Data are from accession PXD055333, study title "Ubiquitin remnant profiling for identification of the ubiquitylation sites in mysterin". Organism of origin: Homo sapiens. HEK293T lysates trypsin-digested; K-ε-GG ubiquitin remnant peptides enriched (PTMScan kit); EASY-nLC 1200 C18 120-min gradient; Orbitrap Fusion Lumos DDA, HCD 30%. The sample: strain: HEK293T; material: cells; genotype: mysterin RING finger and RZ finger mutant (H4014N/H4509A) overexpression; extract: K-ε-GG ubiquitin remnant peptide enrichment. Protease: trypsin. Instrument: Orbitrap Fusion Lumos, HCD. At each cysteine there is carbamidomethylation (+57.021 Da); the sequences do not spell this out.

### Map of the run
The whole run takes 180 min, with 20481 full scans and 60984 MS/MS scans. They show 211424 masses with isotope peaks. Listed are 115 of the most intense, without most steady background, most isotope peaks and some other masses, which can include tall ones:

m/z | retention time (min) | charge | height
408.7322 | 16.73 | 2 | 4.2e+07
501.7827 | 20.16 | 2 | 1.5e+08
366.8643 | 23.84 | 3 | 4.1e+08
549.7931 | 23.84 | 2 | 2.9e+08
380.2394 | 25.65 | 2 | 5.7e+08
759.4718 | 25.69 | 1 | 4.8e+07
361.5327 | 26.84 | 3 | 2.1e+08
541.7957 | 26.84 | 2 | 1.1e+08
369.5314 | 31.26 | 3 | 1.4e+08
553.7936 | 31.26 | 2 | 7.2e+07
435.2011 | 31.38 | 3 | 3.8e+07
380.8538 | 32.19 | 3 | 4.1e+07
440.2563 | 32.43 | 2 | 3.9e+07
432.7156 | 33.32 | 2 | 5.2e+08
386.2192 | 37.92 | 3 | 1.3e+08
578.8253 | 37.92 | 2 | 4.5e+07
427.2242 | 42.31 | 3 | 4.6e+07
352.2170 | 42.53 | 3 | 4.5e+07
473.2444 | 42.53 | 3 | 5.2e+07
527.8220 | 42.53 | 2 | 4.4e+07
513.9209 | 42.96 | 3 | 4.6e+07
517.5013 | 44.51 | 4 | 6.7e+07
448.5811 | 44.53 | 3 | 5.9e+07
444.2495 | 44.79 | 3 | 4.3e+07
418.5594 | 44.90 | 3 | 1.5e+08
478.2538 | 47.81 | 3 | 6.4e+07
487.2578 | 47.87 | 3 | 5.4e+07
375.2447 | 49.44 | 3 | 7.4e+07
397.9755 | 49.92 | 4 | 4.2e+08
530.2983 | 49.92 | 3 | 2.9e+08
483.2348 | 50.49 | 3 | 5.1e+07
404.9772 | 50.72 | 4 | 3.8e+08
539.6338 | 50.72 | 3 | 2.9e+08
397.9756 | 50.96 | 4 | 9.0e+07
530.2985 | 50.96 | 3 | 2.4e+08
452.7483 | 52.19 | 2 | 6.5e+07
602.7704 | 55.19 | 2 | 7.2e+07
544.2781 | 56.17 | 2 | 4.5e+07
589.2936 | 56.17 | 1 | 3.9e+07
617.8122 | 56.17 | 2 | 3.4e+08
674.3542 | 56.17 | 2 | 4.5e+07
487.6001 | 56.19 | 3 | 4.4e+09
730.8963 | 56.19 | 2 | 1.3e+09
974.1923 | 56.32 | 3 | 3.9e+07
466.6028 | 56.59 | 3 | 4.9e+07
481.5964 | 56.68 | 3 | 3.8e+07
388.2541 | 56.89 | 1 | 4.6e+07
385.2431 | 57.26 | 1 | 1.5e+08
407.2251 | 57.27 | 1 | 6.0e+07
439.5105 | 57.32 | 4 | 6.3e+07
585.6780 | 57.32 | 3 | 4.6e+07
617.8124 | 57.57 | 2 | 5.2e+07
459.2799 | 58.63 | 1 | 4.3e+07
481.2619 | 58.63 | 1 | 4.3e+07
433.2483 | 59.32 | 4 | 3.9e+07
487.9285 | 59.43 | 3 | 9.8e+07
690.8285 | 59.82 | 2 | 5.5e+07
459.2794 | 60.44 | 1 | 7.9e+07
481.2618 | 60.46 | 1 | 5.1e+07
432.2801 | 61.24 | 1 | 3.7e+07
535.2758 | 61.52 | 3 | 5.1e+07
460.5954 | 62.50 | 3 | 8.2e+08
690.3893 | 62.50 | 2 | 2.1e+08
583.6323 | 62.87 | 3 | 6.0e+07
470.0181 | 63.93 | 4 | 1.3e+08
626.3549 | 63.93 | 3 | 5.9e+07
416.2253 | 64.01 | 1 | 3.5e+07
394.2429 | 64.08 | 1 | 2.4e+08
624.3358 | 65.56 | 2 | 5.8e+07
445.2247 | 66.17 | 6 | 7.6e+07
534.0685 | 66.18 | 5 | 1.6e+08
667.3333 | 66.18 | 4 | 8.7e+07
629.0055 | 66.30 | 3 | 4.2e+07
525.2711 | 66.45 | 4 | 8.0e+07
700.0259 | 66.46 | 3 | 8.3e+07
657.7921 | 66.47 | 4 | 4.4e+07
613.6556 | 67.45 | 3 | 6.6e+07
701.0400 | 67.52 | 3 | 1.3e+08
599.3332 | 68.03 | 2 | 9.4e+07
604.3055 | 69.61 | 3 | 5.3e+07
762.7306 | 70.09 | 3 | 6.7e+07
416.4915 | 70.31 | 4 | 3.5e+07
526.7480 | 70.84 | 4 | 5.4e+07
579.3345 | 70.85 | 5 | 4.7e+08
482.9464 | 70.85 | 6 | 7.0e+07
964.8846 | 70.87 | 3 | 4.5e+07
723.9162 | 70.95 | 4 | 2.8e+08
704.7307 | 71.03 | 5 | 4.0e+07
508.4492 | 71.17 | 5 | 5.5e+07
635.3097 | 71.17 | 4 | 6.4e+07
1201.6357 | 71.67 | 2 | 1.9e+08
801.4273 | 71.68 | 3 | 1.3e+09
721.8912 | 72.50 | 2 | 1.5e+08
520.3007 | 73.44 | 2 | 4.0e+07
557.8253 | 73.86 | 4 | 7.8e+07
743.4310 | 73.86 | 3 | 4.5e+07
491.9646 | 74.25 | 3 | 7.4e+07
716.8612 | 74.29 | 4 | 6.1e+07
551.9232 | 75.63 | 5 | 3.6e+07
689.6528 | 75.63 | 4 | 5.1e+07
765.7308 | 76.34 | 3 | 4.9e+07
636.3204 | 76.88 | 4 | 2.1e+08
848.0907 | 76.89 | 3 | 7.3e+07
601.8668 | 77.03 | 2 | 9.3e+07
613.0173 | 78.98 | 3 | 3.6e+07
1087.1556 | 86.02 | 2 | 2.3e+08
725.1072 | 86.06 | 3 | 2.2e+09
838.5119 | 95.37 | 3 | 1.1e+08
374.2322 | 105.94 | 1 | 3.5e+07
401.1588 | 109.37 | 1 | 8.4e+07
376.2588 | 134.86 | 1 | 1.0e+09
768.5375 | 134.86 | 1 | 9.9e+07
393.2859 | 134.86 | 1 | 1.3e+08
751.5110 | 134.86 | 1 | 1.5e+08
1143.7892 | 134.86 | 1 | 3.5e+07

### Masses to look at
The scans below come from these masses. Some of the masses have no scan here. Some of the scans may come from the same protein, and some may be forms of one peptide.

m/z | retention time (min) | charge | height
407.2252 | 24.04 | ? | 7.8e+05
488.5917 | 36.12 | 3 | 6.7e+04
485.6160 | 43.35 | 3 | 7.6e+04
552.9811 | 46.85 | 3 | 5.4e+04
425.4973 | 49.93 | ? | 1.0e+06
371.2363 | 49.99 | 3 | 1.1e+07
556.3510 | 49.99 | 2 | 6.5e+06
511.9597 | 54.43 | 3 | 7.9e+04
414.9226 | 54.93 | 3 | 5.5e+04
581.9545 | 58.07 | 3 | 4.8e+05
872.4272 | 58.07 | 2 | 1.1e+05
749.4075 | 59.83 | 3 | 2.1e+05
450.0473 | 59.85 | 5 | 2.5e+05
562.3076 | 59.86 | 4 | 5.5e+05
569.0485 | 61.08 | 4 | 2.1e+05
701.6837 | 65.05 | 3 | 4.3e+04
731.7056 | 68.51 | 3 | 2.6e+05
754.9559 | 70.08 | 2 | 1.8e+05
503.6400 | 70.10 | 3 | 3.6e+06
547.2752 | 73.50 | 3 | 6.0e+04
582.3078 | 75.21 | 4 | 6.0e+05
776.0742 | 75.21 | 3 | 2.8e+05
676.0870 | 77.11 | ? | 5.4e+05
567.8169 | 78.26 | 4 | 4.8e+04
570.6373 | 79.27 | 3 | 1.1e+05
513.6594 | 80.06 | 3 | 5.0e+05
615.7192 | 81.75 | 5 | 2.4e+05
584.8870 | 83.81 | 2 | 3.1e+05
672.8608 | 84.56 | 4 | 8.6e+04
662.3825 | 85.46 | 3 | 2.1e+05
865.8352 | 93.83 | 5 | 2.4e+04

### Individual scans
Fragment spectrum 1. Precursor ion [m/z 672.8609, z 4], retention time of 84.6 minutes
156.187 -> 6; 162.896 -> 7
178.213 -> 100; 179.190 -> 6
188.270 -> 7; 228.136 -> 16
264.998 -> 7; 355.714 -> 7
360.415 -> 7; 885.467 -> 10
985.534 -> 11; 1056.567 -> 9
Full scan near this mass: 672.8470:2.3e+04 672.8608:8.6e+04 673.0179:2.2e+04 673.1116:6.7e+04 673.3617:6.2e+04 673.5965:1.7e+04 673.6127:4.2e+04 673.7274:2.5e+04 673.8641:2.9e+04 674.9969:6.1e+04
Identified fragments: 228.14 is b2+; 985.53 is y9+; 1056.57 is y10+
Leading candidate: INVSGLTTK[+114.0429]NLDYVATSIHEAVTK
P(correct): 0.60
Source protein: Aspartate aminotransferase, cytoplasmic (GOT1, P17174), if the peptide is right

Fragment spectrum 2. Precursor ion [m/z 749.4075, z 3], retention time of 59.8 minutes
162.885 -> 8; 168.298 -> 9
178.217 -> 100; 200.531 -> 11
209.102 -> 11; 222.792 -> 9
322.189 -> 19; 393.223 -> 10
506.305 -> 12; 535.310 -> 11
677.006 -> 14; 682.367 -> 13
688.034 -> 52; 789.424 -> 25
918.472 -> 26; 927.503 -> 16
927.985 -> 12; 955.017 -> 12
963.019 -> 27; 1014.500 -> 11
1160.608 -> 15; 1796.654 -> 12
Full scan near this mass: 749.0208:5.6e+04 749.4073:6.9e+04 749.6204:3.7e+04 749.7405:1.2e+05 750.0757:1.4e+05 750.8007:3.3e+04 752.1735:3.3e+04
Identified fragments: 322.19 is b3+; 393.22 is b4+; 506.31 is b5+; 688.03 is y17+++; 789.42 is y7+; 918.47 is y8+; 927.50 is y15++; 963.02 is y16++; 1160.61 is y9+
Leading candidate: LAHALLHTQTK[+114.0429]EGMELLAR
P(correct): 0.90
Source protein: Rab3 GTPase-activating protein non-catalytic subunit (RAB3GAP2, Q9H2M9)

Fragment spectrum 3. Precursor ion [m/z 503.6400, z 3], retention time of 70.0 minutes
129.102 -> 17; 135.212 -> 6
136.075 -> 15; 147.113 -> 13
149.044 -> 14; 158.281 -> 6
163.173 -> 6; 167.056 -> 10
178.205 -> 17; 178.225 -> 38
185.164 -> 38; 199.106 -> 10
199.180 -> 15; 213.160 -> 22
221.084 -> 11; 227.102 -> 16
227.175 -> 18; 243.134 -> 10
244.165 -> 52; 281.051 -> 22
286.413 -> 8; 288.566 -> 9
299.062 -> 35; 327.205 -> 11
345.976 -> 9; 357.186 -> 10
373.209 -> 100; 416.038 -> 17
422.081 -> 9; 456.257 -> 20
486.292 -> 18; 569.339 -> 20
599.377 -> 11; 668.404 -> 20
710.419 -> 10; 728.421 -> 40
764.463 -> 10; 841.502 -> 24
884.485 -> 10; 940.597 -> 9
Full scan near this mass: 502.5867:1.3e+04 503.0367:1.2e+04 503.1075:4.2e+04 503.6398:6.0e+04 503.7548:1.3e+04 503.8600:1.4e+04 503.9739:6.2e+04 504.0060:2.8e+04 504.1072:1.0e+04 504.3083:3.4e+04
Identified fragments: 129.10 is y1-H2O+; 147.11 is y1+; 185.16 is a2+; 199.11 is internal PE-CO; 199.18 is internal LL-CO; 213.16 is b2+; 227.10 is internal PE; 227.18 is internal LL; 243.13 is internal IE; 327.21 is b3+; 357.19 is internal NK[+114.0429]; 373.21 is y3+; 456.26 is internal VNK[+114.0429]; 486.29 is y4+; 569.34 is b4+; 599.38 is y5+; 668.40 is b5+; 728.42 is y6+; 764.46 is b6-NH3+; 841.50 is y7+
Leading candidate: LVNK[+114.0429]VIELLPEK
P(correct): 0.99
Source protein: Rab3 GTPase-activating protein non-catalytic subunit (RAB3GAP2, Q9H2M9)

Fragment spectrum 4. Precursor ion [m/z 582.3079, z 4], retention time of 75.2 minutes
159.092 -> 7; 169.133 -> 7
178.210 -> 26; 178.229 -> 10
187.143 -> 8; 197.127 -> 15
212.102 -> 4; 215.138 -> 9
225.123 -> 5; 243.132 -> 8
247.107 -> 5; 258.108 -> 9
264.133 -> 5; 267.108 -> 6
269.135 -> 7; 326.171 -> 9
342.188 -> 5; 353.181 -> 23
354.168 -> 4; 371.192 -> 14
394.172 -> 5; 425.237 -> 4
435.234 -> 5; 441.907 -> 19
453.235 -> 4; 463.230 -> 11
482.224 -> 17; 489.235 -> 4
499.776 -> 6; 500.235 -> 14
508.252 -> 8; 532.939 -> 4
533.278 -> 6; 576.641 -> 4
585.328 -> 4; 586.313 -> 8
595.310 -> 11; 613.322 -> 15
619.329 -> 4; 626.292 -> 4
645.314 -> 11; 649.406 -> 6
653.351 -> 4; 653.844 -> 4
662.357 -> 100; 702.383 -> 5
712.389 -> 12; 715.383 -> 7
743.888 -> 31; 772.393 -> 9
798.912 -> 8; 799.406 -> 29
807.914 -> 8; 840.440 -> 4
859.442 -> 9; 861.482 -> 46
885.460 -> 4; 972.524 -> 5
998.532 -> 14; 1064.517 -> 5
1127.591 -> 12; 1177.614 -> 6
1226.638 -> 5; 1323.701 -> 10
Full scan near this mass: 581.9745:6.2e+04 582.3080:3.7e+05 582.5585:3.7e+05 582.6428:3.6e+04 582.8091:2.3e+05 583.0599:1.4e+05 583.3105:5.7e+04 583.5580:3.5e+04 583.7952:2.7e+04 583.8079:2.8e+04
Identified fragments: 169.13 is internal PV-CO; 197.13 is internal PV; 215.14 is a2+; 225.12 is b2-H2O+; 243.13 is b2+; 258.11 is internal QE; 267.11 is internal EH; 326.17 is internal PVE; 353.18 is b3-H2O+; 354.17 is b3-NH3+; 371.19 is b3+; 441.91 is y10+++; 463.23 is internal PVEH; 482.22 is b4-H2O+; 489.24 is internal YPVE; 499.78 is y7++; 500.24 is b4+; 585.33 is a5+; 595.31 is b5-H2O+; 613.32 is b5+; 649.41 is y4+; 653.35 is y10-H2O++; 653.84 is y10-NH3++; 662.36 is y10++; 712.39 is b6+; 743.89 is y11++; 798.91 is y12-H2O++; 799.41 is y12-NH3++; 807.91 is y12++; 840.44 is b7+; 861.48 is y6+; 998.53 is y7+; 1127.59 is y8+; 1226.64 is y9+; 1323.70 is y10+
Leading candidate: ELQELVQYPVEHPDK[+114.0429]FLK
P(correct): 0.98
Source protein: Transitional endoplasmic reticulum ATPase (VCP, P55072)

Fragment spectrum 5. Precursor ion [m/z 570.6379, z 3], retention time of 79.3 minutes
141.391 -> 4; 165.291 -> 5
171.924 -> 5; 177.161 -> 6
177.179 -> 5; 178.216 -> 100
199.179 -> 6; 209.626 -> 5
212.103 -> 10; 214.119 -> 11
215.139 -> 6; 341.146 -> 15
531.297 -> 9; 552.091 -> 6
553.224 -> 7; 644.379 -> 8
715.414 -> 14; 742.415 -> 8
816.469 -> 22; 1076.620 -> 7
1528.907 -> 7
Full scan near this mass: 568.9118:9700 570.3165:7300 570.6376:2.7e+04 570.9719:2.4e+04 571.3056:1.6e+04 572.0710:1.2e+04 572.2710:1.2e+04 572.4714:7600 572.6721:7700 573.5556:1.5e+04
Identified fragments: 214.12 is b2+; 531.30 is y3+; 644.38 is y4+; 715.41 is y5+; 816.47 is y6+; 1076.62 is y8+
Leading candidate: VNFGTDFLTAIK[+114.0429]NR
P(correct): 0.90
Source protein: Tubulin-specific chaperone E (TBCE, Q15813)

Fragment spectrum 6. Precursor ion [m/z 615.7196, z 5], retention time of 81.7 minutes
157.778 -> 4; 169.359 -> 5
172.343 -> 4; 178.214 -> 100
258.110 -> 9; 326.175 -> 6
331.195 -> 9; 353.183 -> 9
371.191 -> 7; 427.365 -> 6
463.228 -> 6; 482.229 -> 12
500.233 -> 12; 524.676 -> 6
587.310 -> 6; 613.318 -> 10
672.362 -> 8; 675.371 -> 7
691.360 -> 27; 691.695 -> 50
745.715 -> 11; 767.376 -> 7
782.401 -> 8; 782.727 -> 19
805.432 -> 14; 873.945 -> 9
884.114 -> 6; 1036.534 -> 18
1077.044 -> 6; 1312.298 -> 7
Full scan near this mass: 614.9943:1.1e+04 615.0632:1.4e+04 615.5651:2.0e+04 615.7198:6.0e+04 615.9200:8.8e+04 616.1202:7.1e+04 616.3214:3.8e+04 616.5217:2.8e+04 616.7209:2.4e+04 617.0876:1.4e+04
Compared with scan 4, this peptide measures about 748.36 Da heavier. Shared peaks include scan 4's b3+, b4+ and b5+. Shifted by that mass, divided by the ion's charge: scan 4's y7++ to 873.95 (y14++ here), y10++ to 1036.53 (y17++ here), y10+++ to 691.36 (y17+++ here).
Identified fragments: 331.20 is y3+; 353.18 is b3-H2O+; 371.19 is b3+; 463.23 is internal PVEH; 482.23 is b4-H2O+; 500.23 is b4+; 613.32 is b5+; 691.36 is y17+++; 691.70 is y17+++ 13C; 745.72 is y18+++; 767.38 is y7+; 805.43 is y13++; 873.95 is y14++; 1036.53 is y17++
Leading candidate: ELQELVQYPVEHPDK[+114.0429]FLKFGMTPSK
P(correct): 0.55
Alternatives: ELQELVQYPVEHPDKFLK[+114.0429]FGMTPSK (0.35)
Source protein: Transitional endoplasmic reticulum ATPase (VCP, P55072)

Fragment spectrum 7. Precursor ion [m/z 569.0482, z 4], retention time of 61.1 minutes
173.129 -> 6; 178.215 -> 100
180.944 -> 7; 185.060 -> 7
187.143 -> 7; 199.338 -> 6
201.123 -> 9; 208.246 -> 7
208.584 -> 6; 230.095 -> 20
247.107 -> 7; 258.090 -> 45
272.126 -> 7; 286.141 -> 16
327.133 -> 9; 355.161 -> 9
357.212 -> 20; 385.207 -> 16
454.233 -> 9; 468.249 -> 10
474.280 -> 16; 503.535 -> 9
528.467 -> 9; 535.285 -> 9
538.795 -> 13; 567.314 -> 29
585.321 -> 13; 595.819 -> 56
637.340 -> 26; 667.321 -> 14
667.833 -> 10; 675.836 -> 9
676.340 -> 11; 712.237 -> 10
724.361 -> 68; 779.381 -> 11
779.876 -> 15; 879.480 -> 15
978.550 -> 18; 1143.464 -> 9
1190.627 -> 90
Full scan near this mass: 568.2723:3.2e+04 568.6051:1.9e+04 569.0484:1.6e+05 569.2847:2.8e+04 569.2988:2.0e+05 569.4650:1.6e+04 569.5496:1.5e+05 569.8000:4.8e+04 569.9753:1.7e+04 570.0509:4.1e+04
Identified fragments: 173.13 is internal IS-CO; 201.12 is internal IS; 230.10 is internal PC-CO; 258.09 is internal PC; 272.13 is internal GDV; 286.14 is b3+; 357.21 is a4+; 385.21 is b4+; 474.28 is y3+; 567.31 is b6-H2O+; 585.32 is b6+; 595.82 is y8++; 637.34 is y4+; 667.32 is y9-NH3++; 675.84 is y9++; 676.34 is y9++ 13C; 724.36 is y10++; 779.38 is y11-H2O++; 779.88 is y11-NH3++; 879.48 is y5+; 978.55 is y6+; 1190.63 is y8+
Leading candidate: LGDVISIQPCPDVK[+114.0429]YGK[+114.0429]R
P(correct): 0.90
Source protein: Transitional endoplasmic reticulum ATPase (VCP, P55072)

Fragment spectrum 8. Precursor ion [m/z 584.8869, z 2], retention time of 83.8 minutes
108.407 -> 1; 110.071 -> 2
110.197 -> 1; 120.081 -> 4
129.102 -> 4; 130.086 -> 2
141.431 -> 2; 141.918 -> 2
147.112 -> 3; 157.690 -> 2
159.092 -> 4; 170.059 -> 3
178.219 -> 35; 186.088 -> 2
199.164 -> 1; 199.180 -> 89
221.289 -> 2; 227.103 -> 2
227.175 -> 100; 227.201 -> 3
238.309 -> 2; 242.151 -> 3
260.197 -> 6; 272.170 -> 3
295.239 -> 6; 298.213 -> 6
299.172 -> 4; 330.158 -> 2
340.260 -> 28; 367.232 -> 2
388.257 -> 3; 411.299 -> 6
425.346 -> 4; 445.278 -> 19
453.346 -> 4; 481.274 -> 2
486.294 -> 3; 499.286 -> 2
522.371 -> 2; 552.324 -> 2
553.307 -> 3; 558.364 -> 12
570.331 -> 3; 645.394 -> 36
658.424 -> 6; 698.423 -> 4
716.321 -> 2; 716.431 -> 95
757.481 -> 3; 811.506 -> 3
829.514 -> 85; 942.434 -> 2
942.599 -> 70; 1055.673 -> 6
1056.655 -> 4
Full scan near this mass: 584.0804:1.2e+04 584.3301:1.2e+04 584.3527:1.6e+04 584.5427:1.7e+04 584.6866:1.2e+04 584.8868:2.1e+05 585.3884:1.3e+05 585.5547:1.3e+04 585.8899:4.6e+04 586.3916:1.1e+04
Identified fragments: 129.10 is y1-H2O+; 130.09 is y1-NH3+; 147.11 is y1+; 186.09 is internal GQ; 199.18 is a2+; 227.18 is b2+; 242.15 is internal QL; 260.20 is y2+; 298.21 is internal IIA; 299.17 is internal IGQ; 340.26 is b3+; 388.26 is y3+; 411.30 is internal LIIA; 425.35 is a4+; 445.28 is y4+; 453.35 is b4+; 558.36 is y5+; 645.39 is y6+; 698.42 is y7-H2O+; 716.43 is y7+; 811.51 is y8-H2O+; 829.51 is y8+; 942.60 is y9+; 1055.67 is y10+
Leading candidate: LLIIASIGQLK
P(correct): 0.99
Source protein: Tubulin-specific chaperone E (TBCE, Q15813)

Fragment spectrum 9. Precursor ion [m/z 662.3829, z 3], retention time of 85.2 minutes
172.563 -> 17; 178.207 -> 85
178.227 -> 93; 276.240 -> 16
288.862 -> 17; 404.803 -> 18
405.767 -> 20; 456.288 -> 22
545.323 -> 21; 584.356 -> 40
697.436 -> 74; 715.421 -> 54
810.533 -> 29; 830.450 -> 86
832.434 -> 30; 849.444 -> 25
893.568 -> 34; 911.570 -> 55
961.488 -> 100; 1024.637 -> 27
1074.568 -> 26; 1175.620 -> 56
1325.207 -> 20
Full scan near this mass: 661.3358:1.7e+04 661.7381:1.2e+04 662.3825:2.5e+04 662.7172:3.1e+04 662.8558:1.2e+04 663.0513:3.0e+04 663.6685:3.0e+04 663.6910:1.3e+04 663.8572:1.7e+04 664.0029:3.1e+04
Identified fragments: 405.77 is b7++; 456.29 is b4+; 545.32 is y3+; 584.36 is b5+; 697.44 is b6+; 715.42 is y5+; 810.53 is b7+; 830.45 is y6+; 893.57 is b8-H2O+; 911.57 is b8+; 961.49 is y7+; 1024.64 is b9+; 1074.57 is y8+; 1175.62 is y9+
Leading candidate: RIVSQLLTLMDGLK[+114.0429]QR
P(correct): 0.99
Source protein: Transitional endoplasmic reticulum ATPase (VCP, P55072)

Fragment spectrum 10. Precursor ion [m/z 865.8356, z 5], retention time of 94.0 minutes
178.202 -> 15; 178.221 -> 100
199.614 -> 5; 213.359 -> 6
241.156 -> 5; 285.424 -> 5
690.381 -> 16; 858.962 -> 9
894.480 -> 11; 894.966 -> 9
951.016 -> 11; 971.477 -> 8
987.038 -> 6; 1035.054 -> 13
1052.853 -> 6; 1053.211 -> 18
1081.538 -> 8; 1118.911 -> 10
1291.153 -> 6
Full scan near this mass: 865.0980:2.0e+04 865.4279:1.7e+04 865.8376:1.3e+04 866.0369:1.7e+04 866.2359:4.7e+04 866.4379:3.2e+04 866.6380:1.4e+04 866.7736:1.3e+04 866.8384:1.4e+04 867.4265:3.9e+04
Identified fragments: 690.38 is y19+++; 858.96 is y15++; 894.48 is y16++; 951.02 is y17++; 971.48 is b9+; 1035.05 is y19++; 1118.91 is y29+++
Leading candidate: VKDPTEEATPTPFGK[+114.0429]DQDWPALAVDLAHHLQVSEDVVR
P(correct): 0.50
Alternatives: VK[+114.0429]DPTEEATPTPFGKDQDWPALAVDLAHHLQVSEDVVR (0.10)
Source protein: Rab3 GTPase-activating protein non-catalytic subunit (RAB3GAP2, Q9H2M9), if the peptide is right

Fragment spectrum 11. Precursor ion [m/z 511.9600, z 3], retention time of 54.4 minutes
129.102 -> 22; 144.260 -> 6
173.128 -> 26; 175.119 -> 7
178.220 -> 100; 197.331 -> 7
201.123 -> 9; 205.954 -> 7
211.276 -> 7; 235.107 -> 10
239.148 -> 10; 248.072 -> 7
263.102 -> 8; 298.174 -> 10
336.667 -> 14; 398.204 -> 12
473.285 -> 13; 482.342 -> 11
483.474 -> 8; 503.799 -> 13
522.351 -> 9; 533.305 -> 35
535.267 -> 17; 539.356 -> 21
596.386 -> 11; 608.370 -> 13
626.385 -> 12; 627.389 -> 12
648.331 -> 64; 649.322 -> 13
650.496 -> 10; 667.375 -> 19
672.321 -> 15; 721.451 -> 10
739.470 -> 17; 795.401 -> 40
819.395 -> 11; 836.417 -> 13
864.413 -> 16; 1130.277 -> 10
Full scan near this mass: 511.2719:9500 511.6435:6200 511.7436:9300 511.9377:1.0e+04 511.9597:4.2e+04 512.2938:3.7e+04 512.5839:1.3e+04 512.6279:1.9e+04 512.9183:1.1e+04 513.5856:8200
Identified fragments: 129.10 is y1-H2O+; 173.13 is a2+; 201.12 is b2+; 235.11 is internal FD-CO; 263.10 is internal FD; 298.17 is internal PLS; 398.20 is y6++; 533.31 is y4+; 539.36 is b5+; 608.37 is b6-H2O+; 626.39 is b6+; 648.33 is y5+; 667.38 is y11++; 739.47 is b7+; 795.40 is y6+
Leading candidate: TVKPLSLFDSK[+114.0429]GK
P(correct): 0.80
Alternatives: TVKPLSLFDSKGK[+114.0429] (0.15)
Source protein: Rab3 GTPase-activating protein non-catalytic subunit (RAB3GAP2, Q9H2M9)
Further peaks fit a co-eluting peptide: VRPGFCFHLCSR (3+, m/z 512.58): 175.12 is y1+; 535.27 is y4+; 672.32 is y5+; 819.40 is y6+; 864.41 is b7+

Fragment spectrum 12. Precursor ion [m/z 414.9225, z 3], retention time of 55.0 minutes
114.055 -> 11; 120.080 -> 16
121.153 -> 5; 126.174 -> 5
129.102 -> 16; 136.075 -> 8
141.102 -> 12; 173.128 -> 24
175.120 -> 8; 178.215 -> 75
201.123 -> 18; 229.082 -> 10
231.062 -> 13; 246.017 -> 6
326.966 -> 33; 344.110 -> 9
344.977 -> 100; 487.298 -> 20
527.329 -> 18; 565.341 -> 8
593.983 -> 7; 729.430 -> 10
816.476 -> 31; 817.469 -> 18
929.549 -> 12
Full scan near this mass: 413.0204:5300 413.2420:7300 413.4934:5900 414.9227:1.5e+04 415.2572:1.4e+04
Identified fragments: 173.13 is a2+; 175.12 is y1+; 201.12 is b2+; 487.30 is y4+; 565.34 is y9++; 729.43 is y5+; 816.48 is y6+; 929.55 is y7+
Leading candidate: ISLISK[+114.0429]AQIR
P(correct): 0.98
Source protein: Protein LSM14 homolog B (LSM14B, Q9BX40)

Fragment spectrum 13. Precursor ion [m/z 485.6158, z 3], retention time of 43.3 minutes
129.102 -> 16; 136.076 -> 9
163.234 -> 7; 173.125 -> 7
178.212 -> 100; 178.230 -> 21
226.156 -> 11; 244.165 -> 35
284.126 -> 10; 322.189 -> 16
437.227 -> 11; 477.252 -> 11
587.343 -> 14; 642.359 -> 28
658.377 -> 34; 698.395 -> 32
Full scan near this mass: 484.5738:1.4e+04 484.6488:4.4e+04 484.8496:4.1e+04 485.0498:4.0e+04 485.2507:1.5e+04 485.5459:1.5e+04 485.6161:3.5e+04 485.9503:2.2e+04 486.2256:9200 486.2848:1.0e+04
Identified fragments: 129.10 is y1-H2O+; 226.16 is y2-H2O+; 244.17 is y2+; 587.34 is y5+; 658.38 is y6+; 698.40 is b5+
Leading candidate: RVK[+114.0429]AEVATELPK
P(correct): 0.90
Source protein: Chromodomain-helicase-DNA-binding protein 1-like (CHD1L, Q86WJ1)

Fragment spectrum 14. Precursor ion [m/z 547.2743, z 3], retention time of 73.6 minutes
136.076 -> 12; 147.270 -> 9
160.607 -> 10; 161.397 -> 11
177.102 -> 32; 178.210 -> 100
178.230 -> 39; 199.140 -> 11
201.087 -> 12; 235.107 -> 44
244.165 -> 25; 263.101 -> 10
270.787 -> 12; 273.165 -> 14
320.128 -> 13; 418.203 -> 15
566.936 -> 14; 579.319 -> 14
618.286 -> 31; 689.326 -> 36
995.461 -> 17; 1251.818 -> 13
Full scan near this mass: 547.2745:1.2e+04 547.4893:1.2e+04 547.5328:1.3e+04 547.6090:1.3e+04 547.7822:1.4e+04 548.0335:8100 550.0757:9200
Identified fragments: 136.08 is Imm-Y; 177.10 is a2+; 320.13 is b3+; 418.20 is y4+; 579.32 is y10++; 618.29 is y6+; 689.33 is y7+
Leading candidate: GFDYLLK[+114.0429]AAEAGDR
P(correct): 0.90
Source protein: Eukaryotic elongation factor 2 kinase (EEF2K, O00418)

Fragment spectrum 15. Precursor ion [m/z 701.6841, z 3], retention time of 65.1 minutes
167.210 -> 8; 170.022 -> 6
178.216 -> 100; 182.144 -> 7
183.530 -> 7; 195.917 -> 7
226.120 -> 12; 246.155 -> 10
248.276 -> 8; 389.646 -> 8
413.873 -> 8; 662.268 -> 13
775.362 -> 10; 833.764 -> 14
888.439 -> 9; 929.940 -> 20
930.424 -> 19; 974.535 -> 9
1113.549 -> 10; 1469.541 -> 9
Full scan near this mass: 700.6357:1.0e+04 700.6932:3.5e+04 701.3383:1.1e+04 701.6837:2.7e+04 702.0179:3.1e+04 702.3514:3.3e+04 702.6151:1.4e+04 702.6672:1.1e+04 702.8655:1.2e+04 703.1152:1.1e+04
Identified fragments: 246.16 is y2+; 662.27 is y6+; 775.36 is y7+; 888.44 is y8+; 929.94 is y15-NH3++; 1113.55 is y10+
Leading candidate: VQDIK[+114.0429]YEPQLLADDDAR
P(correct): 0.90
Source protein: Protein C1orf43 (C1orf43, Q9BWL3)

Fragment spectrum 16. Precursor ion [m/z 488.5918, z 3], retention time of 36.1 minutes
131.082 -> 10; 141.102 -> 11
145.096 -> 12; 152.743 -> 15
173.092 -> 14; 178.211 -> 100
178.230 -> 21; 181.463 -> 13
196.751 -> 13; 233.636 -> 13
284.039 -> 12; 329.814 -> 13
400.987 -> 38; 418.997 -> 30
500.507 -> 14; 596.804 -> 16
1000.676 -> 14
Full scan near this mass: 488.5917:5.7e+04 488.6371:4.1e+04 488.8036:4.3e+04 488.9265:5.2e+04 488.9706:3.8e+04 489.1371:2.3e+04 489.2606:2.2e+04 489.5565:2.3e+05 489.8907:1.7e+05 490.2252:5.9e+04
Identified fragments: 145.10 is a2+; 173.09 is b2+; 596.80 is y9++
Leading candidate: TAVYSLHK[+114.0429]SSTR
P(correct): 0.60
Source protein: rRNA N(6)-adenosine-methyltransferase METTL5 (METTL5, Q9NRN9), if the peptide is right

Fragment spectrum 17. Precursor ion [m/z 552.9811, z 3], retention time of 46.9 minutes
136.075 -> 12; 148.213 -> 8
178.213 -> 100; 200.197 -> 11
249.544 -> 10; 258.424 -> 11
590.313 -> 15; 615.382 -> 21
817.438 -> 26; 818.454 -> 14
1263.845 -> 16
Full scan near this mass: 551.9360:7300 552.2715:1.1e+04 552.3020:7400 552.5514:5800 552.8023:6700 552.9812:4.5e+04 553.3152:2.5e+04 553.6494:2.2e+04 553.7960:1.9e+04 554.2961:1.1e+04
Identified fragments: 590.31 is y6+; 817.44 is y9+
Leading candidate: KLLEGGK[+114.0429]GGIADSVAK
P(correct): 0.35
Alternatives: K[+114.0429]LLEGGKGGIADSVAK (0.25)
Source protein: Rab3 GTPase-activating protein non-catalytic subunit (RAB3GAP2, Q9H2M9), if the peptide is right

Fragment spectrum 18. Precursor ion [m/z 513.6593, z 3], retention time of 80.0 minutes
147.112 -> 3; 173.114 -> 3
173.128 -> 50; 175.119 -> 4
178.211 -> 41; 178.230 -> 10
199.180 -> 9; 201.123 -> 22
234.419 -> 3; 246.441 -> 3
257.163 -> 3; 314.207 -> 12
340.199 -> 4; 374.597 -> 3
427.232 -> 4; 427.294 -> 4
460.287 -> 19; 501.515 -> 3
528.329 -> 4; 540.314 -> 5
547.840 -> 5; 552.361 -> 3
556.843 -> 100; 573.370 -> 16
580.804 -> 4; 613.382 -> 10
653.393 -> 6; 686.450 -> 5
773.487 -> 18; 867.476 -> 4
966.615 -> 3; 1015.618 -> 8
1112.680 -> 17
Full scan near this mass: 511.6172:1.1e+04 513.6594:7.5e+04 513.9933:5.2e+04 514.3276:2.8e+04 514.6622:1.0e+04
Identified fragments: 173.13 is a2+; 175.12 is y1+; 201.12 is b2+; 257.16 is y2-NH3+; 314.21 is b3+; 340.20 is internal PK[+114.0429]; 427.23 is internal PK[+114.0429]S; 427.29 is b4+; 460.29 is y4+; 540.31 is internal LPK[+114.0429]S; 547.84 is y9-H2O++; 556.84 is y9++; 573.37 is y5+; 613.38 is y10++; 653.39 is internal PK[+114.0429]SLI; 686.45 is y6+; 773.49 is y7+; 1015.62 is y8+; 1112.68 is y9+
Leading candidate: SIILPK[+114.0429]SLISVVR
P(correct): 0.99
Source protein: Interferon gamma receptor 1 (IFNGR1, P15260)

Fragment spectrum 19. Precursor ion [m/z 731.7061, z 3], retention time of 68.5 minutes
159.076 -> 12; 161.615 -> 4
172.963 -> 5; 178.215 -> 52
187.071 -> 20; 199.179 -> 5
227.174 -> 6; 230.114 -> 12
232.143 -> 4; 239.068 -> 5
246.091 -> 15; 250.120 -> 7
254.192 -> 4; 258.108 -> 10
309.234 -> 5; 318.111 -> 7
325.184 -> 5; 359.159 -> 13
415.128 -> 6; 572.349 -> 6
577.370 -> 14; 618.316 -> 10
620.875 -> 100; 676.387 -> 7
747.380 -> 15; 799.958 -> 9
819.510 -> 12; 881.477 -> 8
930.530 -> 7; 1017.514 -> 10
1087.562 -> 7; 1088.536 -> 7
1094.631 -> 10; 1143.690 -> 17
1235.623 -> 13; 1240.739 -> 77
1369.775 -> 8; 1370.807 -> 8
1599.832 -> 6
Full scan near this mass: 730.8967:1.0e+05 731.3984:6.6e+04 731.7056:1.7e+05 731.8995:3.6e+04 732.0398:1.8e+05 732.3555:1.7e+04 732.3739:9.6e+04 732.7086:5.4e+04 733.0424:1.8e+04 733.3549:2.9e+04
Identified fragments: 159.08 is a2+; 187.07 is b2+; 199.18 is internal LL-CO; 227.17 is internal LL; 230.11 is internal TQ; 246.09 is internal MN; 258.11 is internal QE; 318.11 is b3+; 359.16 is internal TQE; 415.13 is b4-NH3+; 572.35 is y9++; 577.37 is y5+; 620.88 is y10++; 676.39 is y11-H2O++; 799.96 is y13++; 819.51 is y6+; 881.48 is y14++; 930.53 is y7-NH3+; 1143.69 is y9+; 1240.74 is y10+; 1369.78 is y11+
Leading candidate: GEMNYTQEPPVQK[+114.0429]GFLLK
P(correct): 0.99
Source protein: Oxysterol-binding protein-related protein 3 (OSBPL3, Q9H4L5)

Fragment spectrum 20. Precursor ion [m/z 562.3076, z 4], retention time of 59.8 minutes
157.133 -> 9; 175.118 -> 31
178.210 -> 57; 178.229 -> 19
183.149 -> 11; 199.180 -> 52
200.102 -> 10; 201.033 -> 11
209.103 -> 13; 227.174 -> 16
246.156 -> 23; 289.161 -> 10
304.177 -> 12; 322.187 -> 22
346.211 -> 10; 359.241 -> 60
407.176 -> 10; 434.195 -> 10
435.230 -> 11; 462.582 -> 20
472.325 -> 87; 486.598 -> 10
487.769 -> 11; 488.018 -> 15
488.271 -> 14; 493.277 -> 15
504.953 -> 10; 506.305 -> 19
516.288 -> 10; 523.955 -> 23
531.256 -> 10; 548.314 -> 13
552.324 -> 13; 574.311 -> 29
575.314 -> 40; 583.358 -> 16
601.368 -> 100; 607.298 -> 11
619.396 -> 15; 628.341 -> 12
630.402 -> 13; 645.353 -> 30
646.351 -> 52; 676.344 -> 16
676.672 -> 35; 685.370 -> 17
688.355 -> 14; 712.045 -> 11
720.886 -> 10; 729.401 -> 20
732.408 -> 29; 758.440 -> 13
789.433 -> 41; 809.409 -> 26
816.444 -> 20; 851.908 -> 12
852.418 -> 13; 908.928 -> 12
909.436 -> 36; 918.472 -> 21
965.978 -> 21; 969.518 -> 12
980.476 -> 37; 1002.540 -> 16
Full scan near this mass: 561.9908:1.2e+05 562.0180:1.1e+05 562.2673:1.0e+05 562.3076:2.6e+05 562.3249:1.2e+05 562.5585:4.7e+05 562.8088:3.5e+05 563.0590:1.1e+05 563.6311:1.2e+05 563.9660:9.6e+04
The same neutral mass as scan 2, at another charge and at about the same time. Shared peaks include scan 2's b3+, b5+, y7+ and y8+.
Identified fragments: 157.13 is a2+; 175.12 is y1+; 246.16 is y2+; 304.18 is b3-H2O+; 322.19 is b3+; 359.24 is y3+; 472.33 is y4+; 486.60 is b12+++; 493.28 is b9++; 506.31 is b5+; 583.36 is y5-H2O+; 601.37 is y5+; 619.40 is b6+; 720.89 is b12-NH3++; 729.40 is b12++; 732.41 is y6+; 789.43 is y7+; 918.47 is y8+
Leading candidate: LAHALLHTQTK[+114.0429]EGMELLAR
P(correct): 0.99
Source protein: Rab3 GTPase-activating protein non-catalytic subunit (RAB3GAP2, Q9H2M9)

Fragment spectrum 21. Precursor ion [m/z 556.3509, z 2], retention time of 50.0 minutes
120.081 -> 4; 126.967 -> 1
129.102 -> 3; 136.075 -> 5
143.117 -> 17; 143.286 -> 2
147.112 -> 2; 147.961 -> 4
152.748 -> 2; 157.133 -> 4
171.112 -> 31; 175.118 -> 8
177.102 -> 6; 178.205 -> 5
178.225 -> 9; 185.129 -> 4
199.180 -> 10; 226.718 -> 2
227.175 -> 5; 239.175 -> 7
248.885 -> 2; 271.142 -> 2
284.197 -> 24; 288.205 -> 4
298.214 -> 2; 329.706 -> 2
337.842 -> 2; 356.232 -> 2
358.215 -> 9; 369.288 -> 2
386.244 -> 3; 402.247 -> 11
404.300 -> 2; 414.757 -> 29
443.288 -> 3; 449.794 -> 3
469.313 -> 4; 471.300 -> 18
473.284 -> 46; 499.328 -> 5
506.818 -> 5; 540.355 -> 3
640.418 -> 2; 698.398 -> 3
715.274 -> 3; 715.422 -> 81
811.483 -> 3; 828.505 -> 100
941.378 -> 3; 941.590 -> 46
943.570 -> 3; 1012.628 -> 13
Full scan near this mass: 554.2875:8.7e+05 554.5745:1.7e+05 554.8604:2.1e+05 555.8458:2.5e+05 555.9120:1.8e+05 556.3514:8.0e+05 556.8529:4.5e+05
Identified fragments: 143.12 is a2+; 157.13 is internal AI-CO; 171.11 is b2+; 175.12 is y1+; 185.13 is internal AI; 199.18 is internal IL-CO; 227.18 is internal IL; 284.20 is b3+; 288.21 is y2+; 298.21 is internal AIL; 356.23 is internal LK[+114.0429]; 358.22 is y5++; 402.25 is y3+; 414.76 is y6++; 469.31 is internal ILK[+114.0429]; 471.30 is y7++; 473.28 is y4+; 506.82 is y8++; 540.36 is internal AILK[+114.0429]; 698.40 is y5-NH3+; 715.42 is y5+; 811.48 is y6-NH3+; 828.51 is y6+; 941.59 is y7+; 1012.63 is y8+
Leading candidate: VAILK[+114.0429]ANLR
P(correct): 0.99
Source protein: Transitional endoplasmic reticulum ATPase (VCP, P55072)

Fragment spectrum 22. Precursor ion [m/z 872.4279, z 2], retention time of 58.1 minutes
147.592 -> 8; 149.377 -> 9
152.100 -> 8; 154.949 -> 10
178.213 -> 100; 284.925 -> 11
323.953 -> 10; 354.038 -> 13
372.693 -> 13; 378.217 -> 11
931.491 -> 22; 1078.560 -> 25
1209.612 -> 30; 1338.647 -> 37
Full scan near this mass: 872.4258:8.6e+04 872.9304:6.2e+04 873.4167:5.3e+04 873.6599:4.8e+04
Identified fragments: 378.22 is a2+; 931.49 is y8+; 1078.56 is y9+; 1209.61 is y10+; 1338.65 is y11+
Leading candidate: K[+114.0429]YEMFAQTLQQSR
P(correct): 0.90
Source protein: Transitional endoplasmic reticulum ATPase (VCP, P55072)

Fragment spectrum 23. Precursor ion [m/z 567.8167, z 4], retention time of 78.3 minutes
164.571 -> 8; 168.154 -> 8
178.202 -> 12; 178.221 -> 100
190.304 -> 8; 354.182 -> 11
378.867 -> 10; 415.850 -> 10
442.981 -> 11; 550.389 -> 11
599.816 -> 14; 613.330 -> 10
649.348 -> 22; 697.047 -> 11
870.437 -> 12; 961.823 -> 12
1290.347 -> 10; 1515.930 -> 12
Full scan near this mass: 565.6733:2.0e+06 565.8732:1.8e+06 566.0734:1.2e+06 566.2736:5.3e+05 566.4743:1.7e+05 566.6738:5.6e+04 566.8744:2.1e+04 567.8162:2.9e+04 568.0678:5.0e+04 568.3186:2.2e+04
Identified fragments: 599.82 is y12++; 613.33 is b5-NH3+; 649.35 is y13++; 870.44 is y8+
Leading candidate: QQFLLK[+114.0429]VVSAAVQAQHSATK
P(correct): 0.60
Source protein: Rab3 GTPase-activating protein non-catalytic subunit (RAB3GAP2, Q9H2M9), if the peptide is right

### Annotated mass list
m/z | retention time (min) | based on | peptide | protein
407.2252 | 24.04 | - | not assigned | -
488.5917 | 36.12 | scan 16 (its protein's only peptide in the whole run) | TAVYSLHK[+114.0429]SSTR (uncertain) | METTL5, if the peptide is right (rests on one peptide)
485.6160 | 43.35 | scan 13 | RVK[+114.0429]AEVATELPK | CHD1L
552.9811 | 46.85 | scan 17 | KLLEGGK[+114.0429]GGIADSVAK (only a guess) | RAB3GAP2, if the peptide is right
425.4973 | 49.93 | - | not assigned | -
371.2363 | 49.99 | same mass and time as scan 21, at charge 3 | VAILK[+114.0429]ANLR | VCP
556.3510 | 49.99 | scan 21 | VAILK[+114.0429]ANLR | VCP
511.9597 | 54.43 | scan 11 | TVKPLSLFDSK[+114.0429]GK (site uncertain) | RAB3GAP2
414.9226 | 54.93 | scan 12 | ISLISK[+114.0429]AQIR | LSM14B
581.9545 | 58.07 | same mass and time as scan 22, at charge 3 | K[+114.0429]YEMFAQTLQQSR | VCP
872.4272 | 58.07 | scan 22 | K[+114.0429]YEMFAQTLQQSR | VCP
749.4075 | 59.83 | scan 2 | LAHALLHTQTK[+114.0429]EGMELLAR | RAB3GAP2
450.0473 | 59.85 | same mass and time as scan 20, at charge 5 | LAHALLHTQTK[+114.0429]EGMELLAR | RAB3GAP2
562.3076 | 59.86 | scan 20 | LAHALLHTQTK[+114.0429]EGMELLAR | RAB3GAP2
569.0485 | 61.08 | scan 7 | LGDVISIQPCPDVK[+114.0429]YGK[+114.0429]R | VCP
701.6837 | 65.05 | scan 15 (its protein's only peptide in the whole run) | VQDIK[+114.0429]YEPQLLADDDAR | C1orf43 (rests on one peptide)
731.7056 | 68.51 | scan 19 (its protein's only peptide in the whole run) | GEMNYTQEPPVQK[+114.0429]GFLLK | OSBPL3 (rests on one peptide)
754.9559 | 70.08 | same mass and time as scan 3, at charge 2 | LVNK[+114.0429]VIELLPEK | RAB3GAP2
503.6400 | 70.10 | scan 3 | LVNK[+114.0429]VIELLPEK | RAB3GAP2
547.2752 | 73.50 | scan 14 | GFDYLLK[+114.0429]AAEAGDR | EEF2K
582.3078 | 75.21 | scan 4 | ELQELVQYPVEHPDK[+114.0429]FLK | VCP
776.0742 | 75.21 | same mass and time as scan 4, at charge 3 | ELQELVQYPVEHPDK[+114.0429]FLK | VCP
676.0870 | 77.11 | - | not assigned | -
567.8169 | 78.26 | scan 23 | QQFLLK[+114.0429]VVSAAVQAQHSATK (uncertain) | RAB3GAP2, if the peptide is right
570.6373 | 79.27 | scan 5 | VNFGTDFLTAIK[+114.0429]NR | TBCE
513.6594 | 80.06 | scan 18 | SIILPK[+114.0429]SLISVVR | IFNGR1
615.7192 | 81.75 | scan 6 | ELQELVQYPVEHPDK[+114.0429]FLKFGMTPSK (site uncertain) | VCP
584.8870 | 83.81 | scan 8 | LLIIASIGQLK | TBCE
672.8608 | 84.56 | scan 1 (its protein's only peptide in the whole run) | INVSGLTTK[+114.0429]NLDYVATSIHEAVTK (uncertain) | GOT1, if the peptide is right (rests on one peptide)
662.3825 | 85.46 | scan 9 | RIVSQLLTLMDGLK[+114.0429]QR | VCP
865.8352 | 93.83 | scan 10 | VKDPTEEATPTPFGK[+114.0429]DQDWPALAVDLAHHLQVSEDVVR (only a guess) | RAB3GAP2, if the peptide is right

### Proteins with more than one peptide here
- Scans 2, 3, 11 and 20: 3 peptides of Rab3 GTPase-activating protein non-catalytic subunit (RAB3GAP2, Q9H2M9). These scans cover residues 1175-1187, 1312-1330 and 1360-1371 of its 1393 residues. Scans 10, 17 and 23 may belong here too.
- Scans 4, 6, 7, 9, 21 and 22: 6 peptides of Transitional endoplasmic reticulum ATPase (VCP, P55072). These scans cover residues 96-113, 323-338, 488-512, 654-662 and 754-766 of its 806 residues.
- Scans 5 and 8: 2 peptides of Tubulin-specific chaperone E (TBCE, Q15813). These scans cover residues 75-88 and 356-366 of its 527 residues.